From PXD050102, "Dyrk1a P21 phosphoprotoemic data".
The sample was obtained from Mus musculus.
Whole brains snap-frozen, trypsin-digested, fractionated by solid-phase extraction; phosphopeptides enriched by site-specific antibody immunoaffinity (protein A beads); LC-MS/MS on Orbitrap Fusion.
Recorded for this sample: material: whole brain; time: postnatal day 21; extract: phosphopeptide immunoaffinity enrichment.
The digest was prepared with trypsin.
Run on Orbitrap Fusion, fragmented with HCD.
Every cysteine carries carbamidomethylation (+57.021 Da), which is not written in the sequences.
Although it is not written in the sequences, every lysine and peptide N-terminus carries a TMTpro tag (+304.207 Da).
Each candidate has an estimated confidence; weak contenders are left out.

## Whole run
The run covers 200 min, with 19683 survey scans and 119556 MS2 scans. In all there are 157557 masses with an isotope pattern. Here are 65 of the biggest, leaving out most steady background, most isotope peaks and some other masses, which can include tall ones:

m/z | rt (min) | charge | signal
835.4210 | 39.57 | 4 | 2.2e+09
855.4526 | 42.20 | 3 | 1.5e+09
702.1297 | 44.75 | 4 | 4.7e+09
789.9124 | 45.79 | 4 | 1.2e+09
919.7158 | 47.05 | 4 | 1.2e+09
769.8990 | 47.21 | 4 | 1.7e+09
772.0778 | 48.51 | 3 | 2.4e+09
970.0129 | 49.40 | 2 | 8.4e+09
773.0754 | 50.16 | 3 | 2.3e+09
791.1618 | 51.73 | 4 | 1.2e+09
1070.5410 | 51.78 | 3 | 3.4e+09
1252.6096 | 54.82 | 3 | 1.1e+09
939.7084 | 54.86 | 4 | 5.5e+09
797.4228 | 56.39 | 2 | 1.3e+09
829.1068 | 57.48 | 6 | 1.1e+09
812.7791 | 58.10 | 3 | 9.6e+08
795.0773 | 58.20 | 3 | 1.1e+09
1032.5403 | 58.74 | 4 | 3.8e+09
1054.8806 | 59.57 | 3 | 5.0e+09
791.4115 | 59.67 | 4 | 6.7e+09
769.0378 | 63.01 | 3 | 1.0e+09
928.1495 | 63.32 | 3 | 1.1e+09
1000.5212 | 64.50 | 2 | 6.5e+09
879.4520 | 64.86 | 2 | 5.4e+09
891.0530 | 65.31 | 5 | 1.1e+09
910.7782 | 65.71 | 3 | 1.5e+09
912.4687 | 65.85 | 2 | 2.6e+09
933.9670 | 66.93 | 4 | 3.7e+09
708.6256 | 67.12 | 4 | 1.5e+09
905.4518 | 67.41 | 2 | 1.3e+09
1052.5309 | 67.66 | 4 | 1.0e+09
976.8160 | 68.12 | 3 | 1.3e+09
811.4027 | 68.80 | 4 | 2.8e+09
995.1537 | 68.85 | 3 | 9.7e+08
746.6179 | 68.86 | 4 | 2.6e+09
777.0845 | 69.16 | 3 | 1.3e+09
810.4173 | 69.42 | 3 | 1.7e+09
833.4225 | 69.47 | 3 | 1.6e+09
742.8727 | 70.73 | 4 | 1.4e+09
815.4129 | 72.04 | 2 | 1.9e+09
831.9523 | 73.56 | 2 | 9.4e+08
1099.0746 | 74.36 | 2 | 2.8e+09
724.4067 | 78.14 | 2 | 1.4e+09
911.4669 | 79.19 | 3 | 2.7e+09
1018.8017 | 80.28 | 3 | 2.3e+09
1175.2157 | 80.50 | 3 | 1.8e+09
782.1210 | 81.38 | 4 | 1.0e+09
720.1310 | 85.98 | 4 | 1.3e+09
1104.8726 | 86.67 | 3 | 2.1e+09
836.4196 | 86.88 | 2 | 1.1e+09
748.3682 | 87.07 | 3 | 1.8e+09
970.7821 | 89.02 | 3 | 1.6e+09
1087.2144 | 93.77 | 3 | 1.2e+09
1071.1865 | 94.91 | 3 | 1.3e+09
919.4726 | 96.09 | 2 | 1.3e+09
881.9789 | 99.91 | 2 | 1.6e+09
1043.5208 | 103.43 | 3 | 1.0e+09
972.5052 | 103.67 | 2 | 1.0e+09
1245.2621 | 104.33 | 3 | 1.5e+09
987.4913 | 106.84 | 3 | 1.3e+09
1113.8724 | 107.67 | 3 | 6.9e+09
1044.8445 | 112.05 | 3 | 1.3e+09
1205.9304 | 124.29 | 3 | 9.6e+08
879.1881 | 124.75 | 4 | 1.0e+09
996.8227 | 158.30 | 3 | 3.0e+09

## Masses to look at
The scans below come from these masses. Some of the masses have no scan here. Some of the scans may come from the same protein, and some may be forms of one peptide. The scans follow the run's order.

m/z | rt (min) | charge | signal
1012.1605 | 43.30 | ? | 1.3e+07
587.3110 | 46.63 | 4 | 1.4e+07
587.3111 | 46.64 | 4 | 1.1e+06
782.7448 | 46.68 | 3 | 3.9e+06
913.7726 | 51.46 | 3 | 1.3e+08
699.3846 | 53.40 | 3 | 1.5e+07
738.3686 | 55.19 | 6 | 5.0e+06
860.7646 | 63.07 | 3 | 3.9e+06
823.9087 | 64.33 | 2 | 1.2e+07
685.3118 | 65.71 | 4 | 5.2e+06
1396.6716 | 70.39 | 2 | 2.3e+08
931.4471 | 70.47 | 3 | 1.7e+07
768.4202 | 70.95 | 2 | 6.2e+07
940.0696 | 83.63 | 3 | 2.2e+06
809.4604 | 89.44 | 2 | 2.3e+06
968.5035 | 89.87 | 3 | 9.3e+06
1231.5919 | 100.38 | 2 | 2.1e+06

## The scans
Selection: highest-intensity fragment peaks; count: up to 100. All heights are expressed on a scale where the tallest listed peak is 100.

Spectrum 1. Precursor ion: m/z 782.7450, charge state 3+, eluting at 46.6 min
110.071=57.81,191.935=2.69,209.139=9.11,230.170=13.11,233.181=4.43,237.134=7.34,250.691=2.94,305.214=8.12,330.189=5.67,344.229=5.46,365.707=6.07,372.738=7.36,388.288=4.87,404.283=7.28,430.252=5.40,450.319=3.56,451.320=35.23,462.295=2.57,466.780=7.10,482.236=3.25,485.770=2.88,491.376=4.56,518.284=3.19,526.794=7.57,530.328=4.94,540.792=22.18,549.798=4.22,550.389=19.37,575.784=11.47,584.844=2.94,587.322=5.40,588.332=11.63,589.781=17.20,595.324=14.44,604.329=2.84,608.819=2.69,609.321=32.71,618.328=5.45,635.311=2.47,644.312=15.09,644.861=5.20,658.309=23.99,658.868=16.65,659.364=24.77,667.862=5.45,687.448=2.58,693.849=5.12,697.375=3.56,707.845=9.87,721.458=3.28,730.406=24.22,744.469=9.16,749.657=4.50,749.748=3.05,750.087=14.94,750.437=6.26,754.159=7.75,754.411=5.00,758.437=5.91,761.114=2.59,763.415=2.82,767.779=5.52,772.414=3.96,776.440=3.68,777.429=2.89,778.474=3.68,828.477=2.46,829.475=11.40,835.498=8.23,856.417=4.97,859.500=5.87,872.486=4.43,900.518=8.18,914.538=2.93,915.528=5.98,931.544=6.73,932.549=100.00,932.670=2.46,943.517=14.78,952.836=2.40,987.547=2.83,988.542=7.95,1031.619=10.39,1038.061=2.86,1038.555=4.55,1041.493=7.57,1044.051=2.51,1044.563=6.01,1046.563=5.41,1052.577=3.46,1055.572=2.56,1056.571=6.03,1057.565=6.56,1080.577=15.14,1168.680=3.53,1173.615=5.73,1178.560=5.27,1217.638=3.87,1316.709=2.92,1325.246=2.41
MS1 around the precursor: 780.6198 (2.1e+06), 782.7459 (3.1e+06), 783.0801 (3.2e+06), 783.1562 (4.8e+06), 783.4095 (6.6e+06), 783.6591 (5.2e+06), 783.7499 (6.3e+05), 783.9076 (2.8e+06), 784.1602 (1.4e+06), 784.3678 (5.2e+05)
Fragment annotation:
932.549 → y7
110.071 → immonium H
451.320 → y1
609.321 → b9-H3PO4^2
658.309 → b9^2
540.792 → b8-H3PO4^2
550.389 → y2
589.781 → b8^2
1080.577 → b8-H3PO4
750.087 → precursor-H3PO4^3
943.517 → b7-H3PO4
1031.619 → y8
707.845 → b10^2
209.139 → internal HV-CO
835.498 → y6
305.214 → intact tag
1041.493 → b7
237.134 → internal HV
404.283 → b1
466.780 → y7^2
915.528 → y7-NH3
758.437 → b5-H3PO4
1173.615 → precursor^2
1178.560 → b8
644.861 → y10-NH3^2
856.417 → b5
530.328 → b3-H3PO4
872.486 → b6-H3PO4
1217.638 → b9-H3PO4
778.474 → y5
1168.680 → y9
721.458 → y4
482.236 → internal PGGGNV
584.844 → y9^2
1316.709 → b10-H3PO4
Matches: {"VGS(ph)LDNAHHVPGGGNVK": "firm, 99%"}
From: Microtubule-associated protein 2 (Map2, P20357)

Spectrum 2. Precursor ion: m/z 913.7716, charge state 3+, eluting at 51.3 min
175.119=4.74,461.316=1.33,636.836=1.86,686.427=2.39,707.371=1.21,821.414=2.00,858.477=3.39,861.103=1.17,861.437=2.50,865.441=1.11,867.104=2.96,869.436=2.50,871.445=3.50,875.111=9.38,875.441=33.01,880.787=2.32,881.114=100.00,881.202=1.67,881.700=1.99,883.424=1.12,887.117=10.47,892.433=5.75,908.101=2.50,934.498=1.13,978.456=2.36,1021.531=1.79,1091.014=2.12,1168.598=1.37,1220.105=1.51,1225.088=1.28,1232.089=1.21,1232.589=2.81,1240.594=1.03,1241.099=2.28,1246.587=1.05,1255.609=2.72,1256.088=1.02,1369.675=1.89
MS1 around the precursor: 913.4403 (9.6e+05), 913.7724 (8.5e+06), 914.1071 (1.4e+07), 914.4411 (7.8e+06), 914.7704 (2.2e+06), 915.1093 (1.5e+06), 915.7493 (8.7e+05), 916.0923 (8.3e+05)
Fragment annotation:
881.114 → precursor-H3PO4^3
892.433 → y16^2
175.119 → y1
858.477 → b6-H3PO4
908.101 → precursor-NH3^3
686.427 → b4-H3PO4
978.456 → y18^2
1091.014 → y21-H3PO4^2
821.414 → y8
1369.675 → y13
636.836 → b9-H3PO4^2
1021.531 → y10
1168.598 → y11
461.316 → b1
707.371 → y7
934.498 → y9
883.424 → y16-H2O^2
Matches: {"RGVS(ph)GDREENSFSLNSSISSAR": "firm, 99%"}
From: Microtubule-associated protein 2 (Map2, P20357)

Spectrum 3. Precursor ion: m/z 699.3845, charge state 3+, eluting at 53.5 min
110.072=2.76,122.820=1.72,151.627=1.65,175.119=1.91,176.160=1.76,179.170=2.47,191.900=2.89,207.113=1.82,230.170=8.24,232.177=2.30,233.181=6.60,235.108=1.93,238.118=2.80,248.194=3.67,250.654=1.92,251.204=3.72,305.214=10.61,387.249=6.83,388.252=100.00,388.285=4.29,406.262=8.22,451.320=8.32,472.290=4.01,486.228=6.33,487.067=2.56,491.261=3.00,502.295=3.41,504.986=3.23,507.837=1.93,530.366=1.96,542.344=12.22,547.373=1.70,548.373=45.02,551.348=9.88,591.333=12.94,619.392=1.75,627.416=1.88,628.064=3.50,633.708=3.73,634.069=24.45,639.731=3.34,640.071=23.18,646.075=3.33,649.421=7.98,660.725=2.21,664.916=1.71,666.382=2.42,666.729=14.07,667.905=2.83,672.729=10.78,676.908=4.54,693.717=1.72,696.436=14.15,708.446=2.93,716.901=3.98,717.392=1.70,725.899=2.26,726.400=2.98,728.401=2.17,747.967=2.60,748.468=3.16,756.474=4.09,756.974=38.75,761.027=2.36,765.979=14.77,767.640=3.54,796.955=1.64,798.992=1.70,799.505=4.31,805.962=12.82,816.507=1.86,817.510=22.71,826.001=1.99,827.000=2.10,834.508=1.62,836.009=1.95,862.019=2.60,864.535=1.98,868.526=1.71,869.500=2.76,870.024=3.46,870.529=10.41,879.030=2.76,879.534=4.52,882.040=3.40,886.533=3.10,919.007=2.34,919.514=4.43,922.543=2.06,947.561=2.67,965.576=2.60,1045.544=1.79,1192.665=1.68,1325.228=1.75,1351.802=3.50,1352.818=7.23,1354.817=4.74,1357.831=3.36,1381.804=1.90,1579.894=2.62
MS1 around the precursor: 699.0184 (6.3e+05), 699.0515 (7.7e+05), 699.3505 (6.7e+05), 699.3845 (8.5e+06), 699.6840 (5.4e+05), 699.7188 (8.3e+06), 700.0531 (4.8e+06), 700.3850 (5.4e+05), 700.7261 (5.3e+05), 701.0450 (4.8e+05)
Fragment annotation:
548.373 → y2
756.974 → y9-H3PO4^2
817.510 → y5
666.729 → precursor-H3PO4^3
591.333 → b5-H3PO4^2
805.962 → y9^2
305.214 → intact tag
451.320 → y1
649.421 → y3
486.228 → b1
799.505 → y5-H2O
886.533 → y6-H3PO4
726.400 → b8-H3PO4^2 isotope
708.446 → y8-H3PO4^2
725.899 → b8-H3PO4^2
530.366 → y2-H2O
507.837 → b4-H3PO4^2
627.416 → internal PPK
796.955 → y9-H2O^2
Matches: {"T(ph)PPKS(ph)PATPK": "firm, 99%"}
From: Microtubule-associated protein 2 (Map2, P20357)

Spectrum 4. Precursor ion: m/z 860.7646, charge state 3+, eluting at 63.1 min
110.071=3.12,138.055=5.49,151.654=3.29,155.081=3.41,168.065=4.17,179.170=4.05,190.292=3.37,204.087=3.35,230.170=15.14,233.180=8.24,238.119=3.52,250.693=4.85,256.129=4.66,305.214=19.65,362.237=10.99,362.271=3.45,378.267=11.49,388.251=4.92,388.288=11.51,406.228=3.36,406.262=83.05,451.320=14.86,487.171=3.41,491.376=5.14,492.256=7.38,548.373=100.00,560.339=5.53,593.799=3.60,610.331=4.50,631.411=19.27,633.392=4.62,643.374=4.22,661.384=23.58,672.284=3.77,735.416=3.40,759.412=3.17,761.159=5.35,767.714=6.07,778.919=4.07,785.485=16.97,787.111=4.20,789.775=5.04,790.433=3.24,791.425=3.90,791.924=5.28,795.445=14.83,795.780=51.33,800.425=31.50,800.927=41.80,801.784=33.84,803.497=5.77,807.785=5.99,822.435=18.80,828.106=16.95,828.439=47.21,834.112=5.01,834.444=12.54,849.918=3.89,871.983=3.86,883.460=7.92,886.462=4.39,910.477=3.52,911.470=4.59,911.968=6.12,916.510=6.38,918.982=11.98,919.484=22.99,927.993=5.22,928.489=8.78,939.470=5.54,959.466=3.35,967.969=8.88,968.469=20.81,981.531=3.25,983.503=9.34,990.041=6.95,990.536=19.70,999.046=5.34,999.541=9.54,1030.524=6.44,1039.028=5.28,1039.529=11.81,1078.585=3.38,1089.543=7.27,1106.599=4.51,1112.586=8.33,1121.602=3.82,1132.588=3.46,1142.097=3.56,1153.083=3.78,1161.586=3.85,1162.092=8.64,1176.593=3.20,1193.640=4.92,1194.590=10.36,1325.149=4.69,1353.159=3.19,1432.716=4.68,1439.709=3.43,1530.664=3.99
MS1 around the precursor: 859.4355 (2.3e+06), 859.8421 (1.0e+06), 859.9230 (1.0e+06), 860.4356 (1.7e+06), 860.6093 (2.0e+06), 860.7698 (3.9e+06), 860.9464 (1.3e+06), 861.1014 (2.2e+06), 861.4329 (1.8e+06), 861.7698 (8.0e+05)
Fragment annotation:
548.373 → y2
406.262 → b1
828.439 → precursor-H3PO4^3 isotope
800.927 → b13-H3PO4^2 isotope
800.425 → b13-H3PO4^2
661.384 → b4
305.214 → intact tag
631.411 → y3-H3PO4
785.485 → y5-H3PO4
828.106 → precursor-H3PO4^3
451.320 → y1
1039.529 → y17-H3PO4^2 isotope
378.267 → a1
967.969 → b16-H3PO4^2
883.460 → y5
916.510 → b7
911.968 → y14-H3PO4^2 isotope
560.339 → b3
1039.028 → y17-H3PO4^2
256.129 → internal PGT
633.392 → a4
911.470 → y14-H3PO4^2
610.331 → y8-H3PO4^2
643.374 → b4-H2O
238.119 → internal PGT-H2O
Matches: {"TPGTPGTPSYPRT(ph)PGT(ph)PK": "good, 95%"}
From: Microtubule-associated protein 2 (Map2, P20357)

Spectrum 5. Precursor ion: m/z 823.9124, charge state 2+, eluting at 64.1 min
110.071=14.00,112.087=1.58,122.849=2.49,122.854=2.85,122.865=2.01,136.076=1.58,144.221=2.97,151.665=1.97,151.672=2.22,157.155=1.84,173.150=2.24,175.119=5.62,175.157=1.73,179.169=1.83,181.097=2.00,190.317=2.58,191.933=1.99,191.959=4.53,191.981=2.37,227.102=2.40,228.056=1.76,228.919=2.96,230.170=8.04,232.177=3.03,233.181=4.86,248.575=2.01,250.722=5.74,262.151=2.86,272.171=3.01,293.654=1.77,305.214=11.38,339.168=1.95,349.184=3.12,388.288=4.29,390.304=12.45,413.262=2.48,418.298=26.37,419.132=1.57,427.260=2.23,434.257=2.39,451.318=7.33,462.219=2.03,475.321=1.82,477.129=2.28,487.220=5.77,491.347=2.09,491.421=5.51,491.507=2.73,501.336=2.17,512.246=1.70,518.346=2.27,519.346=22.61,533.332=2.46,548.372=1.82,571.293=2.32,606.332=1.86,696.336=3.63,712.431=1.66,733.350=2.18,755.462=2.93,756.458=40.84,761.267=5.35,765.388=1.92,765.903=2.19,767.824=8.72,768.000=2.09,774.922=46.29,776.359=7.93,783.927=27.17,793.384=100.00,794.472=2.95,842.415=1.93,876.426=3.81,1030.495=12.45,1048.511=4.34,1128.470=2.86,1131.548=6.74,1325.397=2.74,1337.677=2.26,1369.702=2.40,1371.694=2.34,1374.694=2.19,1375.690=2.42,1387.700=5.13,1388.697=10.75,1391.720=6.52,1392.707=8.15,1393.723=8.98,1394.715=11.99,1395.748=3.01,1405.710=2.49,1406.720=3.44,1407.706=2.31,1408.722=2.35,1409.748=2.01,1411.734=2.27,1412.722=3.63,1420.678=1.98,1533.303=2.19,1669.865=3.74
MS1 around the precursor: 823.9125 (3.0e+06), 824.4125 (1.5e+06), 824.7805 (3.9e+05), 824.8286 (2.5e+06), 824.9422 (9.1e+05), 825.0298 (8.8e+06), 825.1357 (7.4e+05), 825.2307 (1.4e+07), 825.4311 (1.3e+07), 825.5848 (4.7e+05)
Fragment annotation:
793.384 → y7
774.922 → precursor-H3PO4^2
756.458 → b5-H3PO4
418.298 → b1
519.346 → b2
390.304 → a1
1030.495 → y10-H3PO4
305.214 → intact tag
776.359 → y7-NH3
1131.548 → y11-H3PO4
175.119 → y1
876.426 → y8-H3PO4
696.336 → y6
349.184 → y3
262.151 → y2
1128.470 → y10
501.336 → b2-H2O
491.347 → a2
512.246 → y4
136.076 → immonium Y
112.087 → immonium R-NH3
Matches: {"ITPGT(ph)PPSYSSR": "firm, 99%"}
From: Microtubule-associated protein 2 (Map2, P20357)

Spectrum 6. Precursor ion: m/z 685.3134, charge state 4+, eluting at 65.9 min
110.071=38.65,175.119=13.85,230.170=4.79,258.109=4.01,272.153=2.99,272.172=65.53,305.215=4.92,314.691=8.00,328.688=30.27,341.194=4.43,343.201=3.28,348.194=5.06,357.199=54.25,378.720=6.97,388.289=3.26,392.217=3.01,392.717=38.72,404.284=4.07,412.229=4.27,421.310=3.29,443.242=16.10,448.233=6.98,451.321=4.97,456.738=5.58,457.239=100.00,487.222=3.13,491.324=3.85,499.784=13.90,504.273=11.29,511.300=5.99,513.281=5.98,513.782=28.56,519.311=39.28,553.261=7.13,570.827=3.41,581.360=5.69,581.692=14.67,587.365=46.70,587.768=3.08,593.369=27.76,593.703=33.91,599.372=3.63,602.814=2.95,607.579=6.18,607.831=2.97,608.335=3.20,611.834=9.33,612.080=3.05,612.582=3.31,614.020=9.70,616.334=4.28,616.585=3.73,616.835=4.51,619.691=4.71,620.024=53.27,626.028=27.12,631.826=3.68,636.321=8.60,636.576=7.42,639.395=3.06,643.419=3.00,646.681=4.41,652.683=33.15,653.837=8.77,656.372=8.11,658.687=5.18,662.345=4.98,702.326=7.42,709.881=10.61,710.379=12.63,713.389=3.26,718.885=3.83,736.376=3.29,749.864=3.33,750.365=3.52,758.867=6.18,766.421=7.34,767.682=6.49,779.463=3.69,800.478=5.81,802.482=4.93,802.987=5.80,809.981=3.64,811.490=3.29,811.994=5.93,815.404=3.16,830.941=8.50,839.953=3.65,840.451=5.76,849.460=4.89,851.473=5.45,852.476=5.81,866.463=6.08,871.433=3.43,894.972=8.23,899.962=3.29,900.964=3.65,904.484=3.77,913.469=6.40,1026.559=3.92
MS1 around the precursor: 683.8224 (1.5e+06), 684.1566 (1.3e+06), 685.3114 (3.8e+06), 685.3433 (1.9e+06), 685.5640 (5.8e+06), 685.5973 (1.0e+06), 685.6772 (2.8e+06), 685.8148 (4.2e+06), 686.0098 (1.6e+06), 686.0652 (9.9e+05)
Fragment annotation:
457.239 → b6^2
272.172 → y2
357.199 → b4^2
519.311 → b2
392.717 → b5^2
110.071 → immonium H
328.688 → b3^2
513.782 → b7^2
175.119 → y1
656.372 → b3
766.421 → b5-H2O
553.261 → y10-H3PO4^2
448.233 → b6-H2O^2
913.469 → b6
511.300 → y5-H3PO4
348.194 → b4-H2O^2
305.215 → intact tag
341.194 → y3-H3PO4
412.229 → y4-H3PO4
404.284 → b1
258.109 → internal GAE
1026.559 → b7
713.389 → b4
Matches: {"VDHGAEIITQS(ph)PSRSS(ph)VAS(ph)PR": "speculative, 25%", "VDHGAEIITQS(ph)PSRS(ph)SVAS(ph)PR": "speculative, 20%", "VDHGAEIITQS(ph)PS(ph)RSSVAS(ph)PR": "speculative, 15%", "VDHGAEIIT(ph)QS(ph)PSRSSVAS(ph)PR": "speculative, 10%", "anything else": "speculative, 30%"}
From: Microtubule-associated protein 2 (Map2, P20357), if the peptide is right

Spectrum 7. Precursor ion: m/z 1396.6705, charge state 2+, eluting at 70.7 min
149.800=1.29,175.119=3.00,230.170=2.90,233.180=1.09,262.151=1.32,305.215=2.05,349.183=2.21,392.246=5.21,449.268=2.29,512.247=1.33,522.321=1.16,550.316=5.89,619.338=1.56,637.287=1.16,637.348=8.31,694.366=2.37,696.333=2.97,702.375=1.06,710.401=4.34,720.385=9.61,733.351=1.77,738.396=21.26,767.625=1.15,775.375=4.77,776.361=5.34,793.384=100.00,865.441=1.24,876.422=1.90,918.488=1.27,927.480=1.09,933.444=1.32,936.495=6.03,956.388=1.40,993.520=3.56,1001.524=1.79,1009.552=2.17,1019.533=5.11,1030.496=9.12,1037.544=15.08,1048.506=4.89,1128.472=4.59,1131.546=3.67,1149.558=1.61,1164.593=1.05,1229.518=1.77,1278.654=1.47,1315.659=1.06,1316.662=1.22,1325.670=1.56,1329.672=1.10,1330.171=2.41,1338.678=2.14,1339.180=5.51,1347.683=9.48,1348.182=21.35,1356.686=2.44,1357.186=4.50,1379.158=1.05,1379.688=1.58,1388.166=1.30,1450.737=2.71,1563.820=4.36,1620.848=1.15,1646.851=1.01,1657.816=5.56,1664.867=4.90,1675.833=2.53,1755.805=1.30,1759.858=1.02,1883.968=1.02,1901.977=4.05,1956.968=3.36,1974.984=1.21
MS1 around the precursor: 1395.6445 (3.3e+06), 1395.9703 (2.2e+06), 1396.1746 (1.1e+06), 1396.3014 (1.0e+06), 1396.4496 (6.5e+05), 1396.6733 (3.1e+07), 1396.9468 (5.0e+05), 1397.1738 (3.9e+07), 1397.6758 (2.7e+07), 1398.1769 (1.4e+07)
Against scan 5, the neutral mass is about 1145.52 Da heavier. Shared peaks include that scan's y1, y2, y3, y4, y6, y7 and y10. Moved by the same mass: scan 5's b1 to 1563.820 (b14 here), b2 to 1664.867 (b15 here).
Fragment annotation:
793.384 → y7
1348.182 → precursor-H3PO4^2 isotope
738.396 → b5
1037.544 → b8
720.385 → b5-H2O
1347.683 → precursor-H3PO4^2
1030.496 → y10-H3PO4
637.348 → b4
936.495 → b7
550.316 → b3
1657.816 → y17-H3PO4
776.361 → y7-NH3
392.246 → b1
1019.533 → b8-H2O
1664.867 → b15
775.375 → y7-H2O
1128.472 → y10
1563.820 → b14
710.401 → a5
1901.977 → b18-H3PO4
1131.546 → y11-H3PO4
1956.968 → y20-H3PO4
175.119 → y1
696.333 → y6
1450.737 → b13
449.268 → b2
349.183 → y3
1009.552 → a8
305.215 → intact tag
876.422 → y8-H3PO4
1229.518 → y11
1379.688 → b12
619.338 → b4-H2O
1278.654 → b11
956.388 → y8-H2O
512.247 → y4
933.444 → y9-H3PO4
262.151 → y2
1388.166 → precursor-NH3^2
1755.805 → y17
918.488 → b7-H2O
1316.662 → y13-H3PO4 isotope
522.321 → a3
1315.659 → y13-H3PO4
1646.851 → b15-H2O
Matches: {"SGTSTPTTPGSTAITPGT(ph)PPSYSSR": "firm, 99%"}
From: Microtubule-associated protein 2 (Map2, P20357)

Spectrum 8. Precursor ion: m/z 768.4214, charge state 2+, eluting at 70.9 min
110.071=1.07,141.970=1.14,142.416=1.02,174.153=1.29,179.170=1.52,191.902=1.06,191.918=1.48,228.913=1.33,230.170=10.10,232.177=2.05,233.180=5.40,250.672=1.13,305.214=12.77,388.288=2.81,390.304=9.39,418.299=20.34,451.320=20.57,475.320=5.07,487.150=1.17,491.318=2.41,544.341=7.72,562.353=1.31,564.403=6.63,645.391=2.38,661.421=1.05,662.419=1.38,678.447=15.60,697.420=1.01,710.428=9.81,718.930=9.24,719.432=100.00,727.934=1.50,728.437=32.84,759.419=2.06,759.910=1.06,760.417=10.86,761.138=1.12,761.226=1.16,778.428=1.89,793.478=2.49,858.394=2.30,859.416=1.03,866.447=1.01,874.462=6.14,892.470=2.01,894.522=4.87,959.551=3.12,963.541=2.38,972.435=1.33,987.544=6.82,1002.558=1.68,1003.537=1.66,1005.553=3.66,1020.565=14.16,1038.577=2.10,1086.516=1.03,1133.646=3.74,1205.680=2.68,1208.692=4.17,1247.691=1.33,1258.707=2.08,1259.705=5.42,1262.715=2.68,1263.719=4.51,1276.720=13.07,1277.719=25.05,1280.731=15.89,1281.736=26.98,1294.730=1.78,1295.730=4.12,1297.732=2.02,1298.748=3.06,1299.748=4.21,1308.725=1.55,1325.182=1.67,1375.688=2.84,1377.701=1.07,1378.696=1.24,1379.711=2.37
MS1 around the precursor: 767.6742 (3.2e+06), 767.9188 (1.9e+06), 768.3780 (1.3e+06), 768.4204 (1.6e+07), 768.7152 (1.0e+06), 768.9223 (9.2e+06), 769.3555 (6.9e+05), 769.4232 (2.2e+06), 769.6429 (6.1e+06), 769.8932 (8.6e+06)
Fragment annotation:
719.432 → precursor-H3PO4^2
451.320 → y1
418.299 → b1
678.447 → y3
1020.565 → y7-H3PO4
305.214 → intact tag
760.417 → b5-H3PO4
390.304 → a1
544.341 → b3-H3PO4
987.544 → b7-H3PO4
564.403 → y2
874.462 → b6-H3PO4
475.320 → b2
894.522 → y5
793.478 → y4
963.541 → y6-H3PO4
645.391 → b4-H3PO4
858.394 → b5
759.419 → precursor-H2O^2
972.435 → b6
759.910 → precursor-NH3^2
661.421 → y3-NH3
Matches: {"IGS(ph)TDNIK": "good, 95%", "IGST(ph)DNIK": "speculative, 5%"}
From: Microtubule-associated protein 2 (Map2, P20357)

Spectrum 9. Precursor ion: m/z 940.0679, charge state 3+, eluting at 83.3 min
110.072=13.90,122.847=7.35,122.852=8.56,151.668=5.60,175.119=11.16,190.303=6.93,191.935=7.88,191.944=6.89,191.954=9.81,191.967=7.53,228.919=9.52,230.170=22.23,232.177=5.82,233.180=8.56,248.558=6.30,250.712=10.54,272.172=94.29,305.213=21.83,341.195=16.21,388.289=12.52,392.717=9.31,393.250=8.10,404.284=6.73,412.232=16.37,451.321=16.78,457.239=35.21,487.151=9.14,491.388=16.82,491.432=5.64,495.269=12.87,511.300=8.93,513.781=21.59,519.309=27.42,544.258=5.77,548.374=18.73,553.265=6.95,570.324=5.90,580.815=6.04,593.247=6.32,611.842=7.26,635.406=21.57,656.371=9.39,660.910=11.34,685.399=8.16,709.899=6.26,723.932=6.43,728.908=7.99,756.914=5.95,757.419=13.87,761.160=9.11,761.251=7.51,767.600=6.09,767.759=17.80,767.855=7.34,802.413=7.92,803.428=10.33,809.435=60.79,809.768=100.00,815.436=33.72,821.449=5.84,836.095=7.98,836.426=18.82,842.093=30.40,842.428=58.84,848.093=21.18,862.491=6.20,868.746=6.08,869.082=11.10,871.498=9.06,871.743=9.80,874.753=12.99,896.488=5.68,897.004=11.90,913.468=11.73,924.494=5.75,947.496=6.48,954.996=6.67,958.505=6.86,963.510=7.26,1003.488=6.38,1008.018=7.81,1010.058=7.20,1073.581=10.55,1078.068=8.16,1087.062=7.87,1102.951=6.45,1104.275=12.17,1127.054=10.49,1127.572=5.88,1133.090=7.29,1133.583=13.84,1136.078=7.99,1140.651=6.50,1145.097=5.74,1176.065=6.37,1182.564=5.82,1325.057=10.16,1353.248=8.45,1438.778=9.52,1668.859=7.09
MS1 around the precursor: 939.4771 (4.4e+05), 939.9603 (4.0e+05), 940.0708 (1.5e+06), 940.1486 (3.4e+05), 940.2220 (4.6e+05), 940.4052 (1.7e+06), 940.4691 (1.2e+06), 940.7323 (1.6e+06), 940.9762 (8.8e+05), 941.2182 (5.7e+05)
Fragment annotation:
272.172 → y2
457.239 → b6^2
519.309 → b2
305.213 → intact tag
513.781 → b7^2
412.232 → y4-H3PO4
341.195 → y3-H3PO4
110.072 → immonium H
913.468 → b6
175.119 → y1
656.371 → b3
392.717 → b5^2
511.300 → y5-H3PO4
611.842 → b9-H3PO4^2
553.265 → y10-H3PO4^2
404.284 → b1
593.247 → y10-H2O^2
570.324 → b8^2
Matches: {"VDHGAEIIT(ph)QS(ph)PS(ph)RSSVAS(ph)PR": "speculative, 15%", "VDHGAEIIT(ph)QS(ph)PSRS(ph)SVAS(ph)PR": "speculative, 15%", "VDHGAEIIT(ph)QS(ph)PSRSS(ph)VAS(ph)PR": "speculative, 10%", "VDHGAEIITQS(ph)PS(ph)RS(ph)SVAS(ph)PR": "speculative, 10%", "anything else": "tentative, 50%"}
From: Microtubule-associated protein 2 (Map2, P20357), if the peptide is right

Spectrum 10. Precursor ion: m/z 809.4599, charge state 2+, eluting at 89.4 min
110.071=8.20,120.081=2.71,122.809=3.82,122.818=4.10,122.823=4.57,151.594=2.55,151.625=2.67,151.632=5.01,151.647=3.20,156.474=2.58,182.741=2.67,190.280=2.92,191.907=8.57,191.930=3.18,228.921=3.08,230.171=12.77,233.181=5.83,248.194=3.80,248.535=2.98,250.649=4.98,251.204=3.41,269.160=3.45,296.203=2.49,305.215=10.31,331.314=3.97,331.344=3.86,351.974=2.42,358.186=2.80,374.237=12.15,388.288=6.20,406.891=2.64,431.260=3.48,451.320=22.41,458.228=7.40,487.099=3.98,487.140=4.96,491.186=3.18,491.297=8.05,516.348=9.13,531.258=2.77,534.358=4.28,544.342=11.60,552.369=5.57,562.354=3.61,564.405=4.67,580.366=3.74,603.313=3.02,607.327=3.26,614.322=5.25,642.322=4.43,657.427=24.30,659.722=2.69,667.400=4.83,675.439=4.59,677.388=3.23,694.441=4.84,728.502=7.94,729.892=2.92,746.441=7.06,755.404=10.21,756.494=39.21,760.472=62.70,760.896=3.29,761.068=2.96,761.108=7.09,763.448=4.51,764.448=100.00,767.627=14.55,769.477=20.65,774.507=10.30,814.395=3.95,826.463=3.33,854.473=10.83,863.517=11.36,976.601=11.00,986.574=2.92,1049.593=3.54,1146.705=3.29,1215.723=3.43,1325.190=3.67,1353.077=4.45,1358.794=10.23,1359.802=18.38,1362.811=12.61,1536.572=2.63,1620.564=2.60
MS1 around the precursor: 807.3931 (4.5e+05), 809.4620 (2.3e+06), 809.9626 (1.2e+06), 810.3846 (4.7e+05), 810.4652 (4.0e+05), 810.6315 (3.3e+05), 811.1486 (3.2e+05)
Fragment annotation:
764.448 → y4
760.472 → precursor-H3PO4^2
756.494 → b5-H3PO4
657.427 → b4-H3PO4
451.320 → y1
544.342 → b3-H3PO4
863.517 → y5
976.601 → y6
854.473 → b5
305.215 → intact tag
755.404 → b4
746.441 → y4-H2O
614.322 → a3
667.400 → y3
642.322 → b3
580.366 → y2
562.354 → y2-H2O
431.260 → b2-H3PO4
1146.705 → y8
Matches: {"S(ph)GILVPSEK": "firm, 99%"}
From: Microtubule-associated protein 2 (Map2, P20357)

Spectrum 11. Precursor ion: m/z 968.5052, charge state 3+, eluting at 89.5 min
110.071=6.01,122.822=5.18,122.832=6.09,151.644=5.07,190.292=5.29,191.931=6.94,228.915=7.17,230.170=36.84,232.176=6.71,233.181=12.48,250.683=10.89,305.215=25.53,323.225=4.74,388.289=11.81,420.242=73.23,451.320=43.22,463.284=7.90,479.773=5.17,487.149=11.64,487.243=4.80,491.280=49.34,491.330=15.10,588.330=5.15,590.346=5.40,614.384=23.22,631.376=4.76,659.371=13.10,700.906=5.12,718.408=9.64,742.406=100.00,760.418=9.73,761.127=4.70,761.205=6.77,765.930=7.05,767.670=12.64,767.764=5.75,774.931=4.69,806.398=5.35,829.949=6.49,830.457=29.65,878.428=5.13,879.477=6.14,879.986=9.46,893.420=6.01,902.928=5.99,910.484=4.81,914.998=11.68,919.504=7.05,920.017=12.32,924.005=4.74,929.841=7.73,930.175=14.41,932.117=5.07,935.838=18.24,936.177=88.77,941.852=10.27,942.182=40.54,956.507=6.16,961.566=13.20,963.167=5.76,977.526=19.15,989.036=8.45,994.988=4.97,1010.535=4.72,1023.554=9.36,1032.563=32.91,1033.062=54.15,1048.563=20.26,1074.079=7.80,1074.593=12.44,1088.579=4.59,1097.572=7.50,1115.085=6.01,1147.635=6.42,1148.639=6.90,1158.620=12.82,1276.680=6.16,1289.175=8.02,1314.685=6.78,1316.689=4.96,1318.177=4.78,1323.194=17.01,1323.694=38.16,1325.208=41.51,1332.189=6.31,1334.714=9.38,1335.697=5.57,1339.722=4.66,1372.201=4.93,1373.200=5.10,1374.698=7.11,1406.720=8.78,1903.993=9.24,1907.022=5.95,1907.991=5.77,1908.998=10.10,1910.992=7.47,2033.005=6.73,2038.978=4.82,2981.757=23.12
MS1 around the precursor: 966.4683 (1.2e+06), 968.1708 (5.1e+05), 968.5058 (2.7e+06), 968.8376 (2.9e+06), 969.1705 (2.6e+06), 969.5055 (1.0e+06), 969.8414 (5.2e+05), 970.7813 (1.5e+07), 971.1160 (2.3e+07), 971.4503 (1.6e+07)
Fragment annotation:
742.406 → b5-H3PO4
420.242 → b1
1033.062 → y12^2 isotope
491.280 → b2
451.320 → y1
1032.563 → y12^2
830.457 → y4
305.215 → intact tag
614.384 → y2
1048.563 → y6
977.526 → y5
935.838 → precursor-H3PO4^3
659.371 → b4
914.998 → b12-H3PO4^2
879.986 → b11-H3PO4^2 isotope
1023.554 → y12-H2O^2
463.284 → a2
1074.079 → y13-H3PO4^2
919.504 → y10^2
1148.639 → y7 isotope
829.949 → b10-H3PO4^2
1147.635 → y7
1276.680 → y8
879.477 → b11-H3PO4^2
588.330 → b3
700.906 → b8-H3PO4^2
631.376 → a4
Matches: {"DAPAT(ph)PEKEEVAFSEYK": "firm, 99%"}
From: Microtubule-associated protein 2 (Map2, P20357)

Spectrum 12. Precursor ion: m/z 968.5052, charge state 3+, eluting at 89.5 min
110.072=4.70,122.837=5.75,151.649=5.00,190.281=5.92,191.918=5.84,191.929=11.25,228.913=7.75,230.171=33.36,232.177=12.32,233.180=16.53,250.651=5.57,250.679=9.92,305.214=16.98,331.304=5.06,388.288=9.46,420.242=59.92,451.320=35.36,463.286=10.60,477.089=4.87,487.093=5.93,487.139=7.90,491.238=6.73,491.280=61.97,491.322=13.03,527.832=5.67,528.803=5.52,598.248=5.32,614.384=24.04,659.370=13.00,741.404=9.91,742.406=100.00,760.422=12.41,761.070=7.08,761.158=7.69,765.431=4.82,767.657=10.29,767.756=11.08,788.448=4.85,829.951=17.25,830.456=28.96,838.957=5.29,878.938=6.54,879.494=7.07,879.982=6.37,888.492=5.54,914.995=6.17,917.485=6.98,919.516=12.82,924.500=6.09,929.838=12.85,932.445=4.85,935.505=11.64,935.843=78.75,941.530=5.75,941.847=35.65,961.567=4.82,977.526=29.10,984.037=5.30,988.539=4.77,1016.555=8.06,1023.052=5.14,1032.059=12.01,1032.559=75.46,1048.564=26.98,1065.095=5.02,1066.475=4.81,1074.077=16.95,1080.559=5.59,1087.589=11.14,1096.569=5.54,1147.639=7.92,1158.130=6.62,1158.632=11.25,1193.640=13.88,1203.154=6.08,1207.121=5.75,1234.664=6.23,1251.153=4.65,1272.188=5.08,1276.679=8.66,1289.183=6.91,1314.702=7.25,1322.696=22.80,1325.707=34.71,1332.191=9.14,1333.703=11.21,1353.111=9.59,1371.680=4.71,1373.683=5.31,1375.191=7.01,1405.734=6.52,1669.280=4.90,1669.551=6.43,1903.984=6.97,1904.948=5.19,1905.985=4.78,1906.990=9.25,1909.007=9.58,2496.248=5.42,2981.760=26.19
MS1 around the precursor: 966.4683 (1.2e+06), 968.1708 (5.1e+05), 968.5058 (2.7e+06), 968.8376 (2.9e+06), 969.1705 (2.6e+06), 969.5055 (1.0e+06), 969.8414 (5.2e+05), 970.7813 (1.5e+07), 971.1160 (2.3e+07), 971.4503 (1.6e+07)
The same precursor as scan 11 and at about the same time. Recurring here: scan 11's y2, y4, y5, y6, y7, y8, y10^2 and y12^2.
Fragment annotation:
742.406 → b5-H3PO4
935.843 → precursor-H3PO4^3
1032.559 → y12^2
491.280 → b2
420.242 → b1
451.320 → y1
977.526 → y5
830.456 → y4
1048.564 → y6
614.384 → y2
829.951 → b10-H3PO4^2
305.214 → intact tag
1074.077 → y13-H3PO4^2
1193.640 → y16-H3PO4^2
659.370 → b4
919.516 → y10^2
1032.059 → b14-H3PO4^2
1158.632 → y15-H3PO4^2 isotope
463.286 → a2
1276.679 → y8
1016.555 → internal PEKEEV
1147.639 → y7
879.494 → b11-H3PO4^2
1158.130 → y15-H3PO4^2
878.938 → b10^2
1405.734 → y9
914.995 → b12-H3PO4^2
1207.121 → y15^2
1096.569 → b15-H3PO4^2
984.037 → y11^2
788.448 → internal PEKE
765.431 → b9-H3PO4^2
1066.475 → b7
988.539 → b13-H3PO4^2
Matches: {"DAPAT(ph)PEKEEVAFSEYK": "firm, 99%"}
From: Microtubule-associated protein 2 (Map2, P20357)

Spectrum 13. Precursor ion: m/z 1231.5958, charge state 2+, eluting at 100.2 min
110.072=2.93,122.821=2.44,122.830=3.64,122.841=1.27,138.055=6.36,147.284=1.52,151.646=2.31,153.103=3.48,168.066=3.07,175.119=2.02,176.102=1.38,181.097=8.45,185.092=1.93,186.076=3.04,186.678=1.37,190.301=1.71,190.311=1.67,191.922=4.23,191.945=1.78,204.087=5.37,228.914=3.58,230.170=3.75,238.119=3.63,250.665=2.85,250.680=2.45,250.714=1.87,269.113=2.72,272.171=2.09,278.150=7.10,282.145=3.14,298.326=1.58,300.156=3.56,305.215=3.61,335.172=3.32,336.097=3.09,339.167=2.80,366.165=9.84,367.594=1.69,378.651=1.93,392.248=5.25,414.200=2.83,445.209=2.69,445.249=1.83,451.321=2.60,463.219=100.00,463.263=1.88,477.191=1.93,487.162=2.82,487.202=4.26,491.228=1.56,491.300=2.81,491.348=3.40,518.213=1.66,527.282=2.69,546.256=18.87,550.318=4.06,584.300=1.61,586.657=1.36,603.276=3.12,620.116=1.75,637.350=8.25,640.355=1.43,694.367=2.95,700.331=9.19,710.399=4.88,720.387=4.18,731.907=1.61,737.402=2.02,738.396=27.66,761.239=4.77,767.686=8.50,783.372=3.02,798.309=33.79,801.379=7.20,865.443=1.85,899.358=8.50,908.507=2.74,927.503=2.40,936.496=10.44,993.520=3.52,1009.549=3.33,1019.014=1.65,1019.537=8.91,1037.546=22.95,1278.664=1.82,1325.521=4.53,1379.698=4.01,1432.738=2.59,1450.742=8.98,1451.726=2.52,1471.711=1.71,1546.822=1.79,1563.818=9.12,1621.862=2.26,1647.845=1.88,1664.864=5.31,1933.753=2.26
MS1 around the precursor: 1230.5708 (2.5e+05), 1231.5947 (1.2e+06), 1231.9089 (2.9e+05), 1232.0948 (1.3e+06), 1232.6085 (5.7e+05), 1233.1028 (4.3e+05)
Compared with scan 7, the neutral mass is about 330.15 Da lighter. Recurring here: that scan's b5, b7, b8, b11, b12, b13, b14 and b15. Moved by the same mass: scan 7's y10 to 798.309 (y7 here), y11 to 899.358 (y8 here).
Fragment annotation:
463.219 → y4
798.309 → y7
738.396 → b5
1037.546 → b8
546.256 → y5-H3PO4
936.496 → b7
366.165 → y3
700.331 → y7-H3PO4
1563.818 → b14
1450.742 → b13
1019.537 → b8-H2O
899.358 → y8
637.350 → b4
801.379 → y8-H3PO4
1664.864 → b15
392.248 → b1
710.399 → a5
720.387 → b5-H2O
550.318 → b3
1379.698 → b12
305.215 → intact tag
300.156 → internal TPT
1009.549 → a8
282.145 → internal PPS
603.276 → y6-H3PO4
336.097 → internal PGT(ph)
414.200 → internal PGSTA
908.507 → a7
269.113 → y2
527.282 → internal PGSTAI
445.209 → y4-H2O
1432.738 → b13-H2O
185.092 → internal PS
1278.664 → b11
Matches: {"SGTSTPTTPGSTAITPGT(ph)PPSY": "firm, 99%"}
From: Microtubule-associated protein 2 (Map2, P20357)

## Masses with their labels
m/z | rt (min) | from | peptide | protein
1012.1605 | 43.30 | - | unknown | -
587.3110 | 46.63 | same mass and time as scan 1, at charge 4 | VGS(ph)LDNAHHVPGGGNVK | Map2
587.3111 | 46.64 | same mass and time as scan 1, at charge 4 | VGS(ph)LDNAHHVPGGGNVK | Map2
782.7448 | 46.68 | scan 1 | VGS(ph)LDNAHHVPGGGNVK | Map2
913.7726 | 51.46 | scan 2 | RGVS(ph)GDREENSFSLNSSISSAR | Map2
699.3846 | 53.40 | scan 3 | T(ph)PPKS(ph)PATPK | Map2
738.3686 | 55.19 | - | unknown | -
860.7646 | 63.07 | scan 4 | TPGTPGTPSYPRT(ph)PGT(ph)PK | Map2
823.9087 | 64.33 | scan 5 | ITPGT(ph)PPSYSSR | Map2
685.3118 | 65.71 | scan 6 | VDHGAEIITQS(ph)PSRSS(ph)VAS(ph)PR (only a guess) | Map2, if the peptide is right
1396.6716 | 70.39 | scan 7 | SGTSTPTTPGSTAITPGT(ph)PPSYSSR | Map2
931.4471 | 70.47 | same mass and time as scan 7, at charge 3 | SGTSTPTTPGSTAITPGT(ph)PPSYSSR | Map2
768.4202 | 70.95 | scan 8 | IGS(ph)TDNIK (site uncertain) | Map2
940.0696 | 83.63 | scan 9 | VDHGAEIIT(ph)QS(ph)PS(ph)RSSVAS(ph)PR (only a guess) | Map2, if the peptide is right
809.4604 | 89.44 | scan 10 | S(ph)GILVPSEK | Map2
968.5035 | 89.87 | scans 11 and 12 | DAPAT(ph)PEKEEVAFSEYK | Map2
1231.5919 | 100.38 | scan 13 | SGTSTPTTPGSTAITPGT(ph)PPSY | Map2

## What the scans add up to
- Scans 1, 2, 3, 4, 5, 7, 8, 10, 11, 12 and 13: 10 peptides of Microtubule-associated protein 2 (Map2, P20357). These scans cover residues 1354-1370, 1557-1578, 1592-1643, 1650-1659, 1678-1685 and 1741-1757 of its 1828 residues. Scans 6 and 9 may belong here too.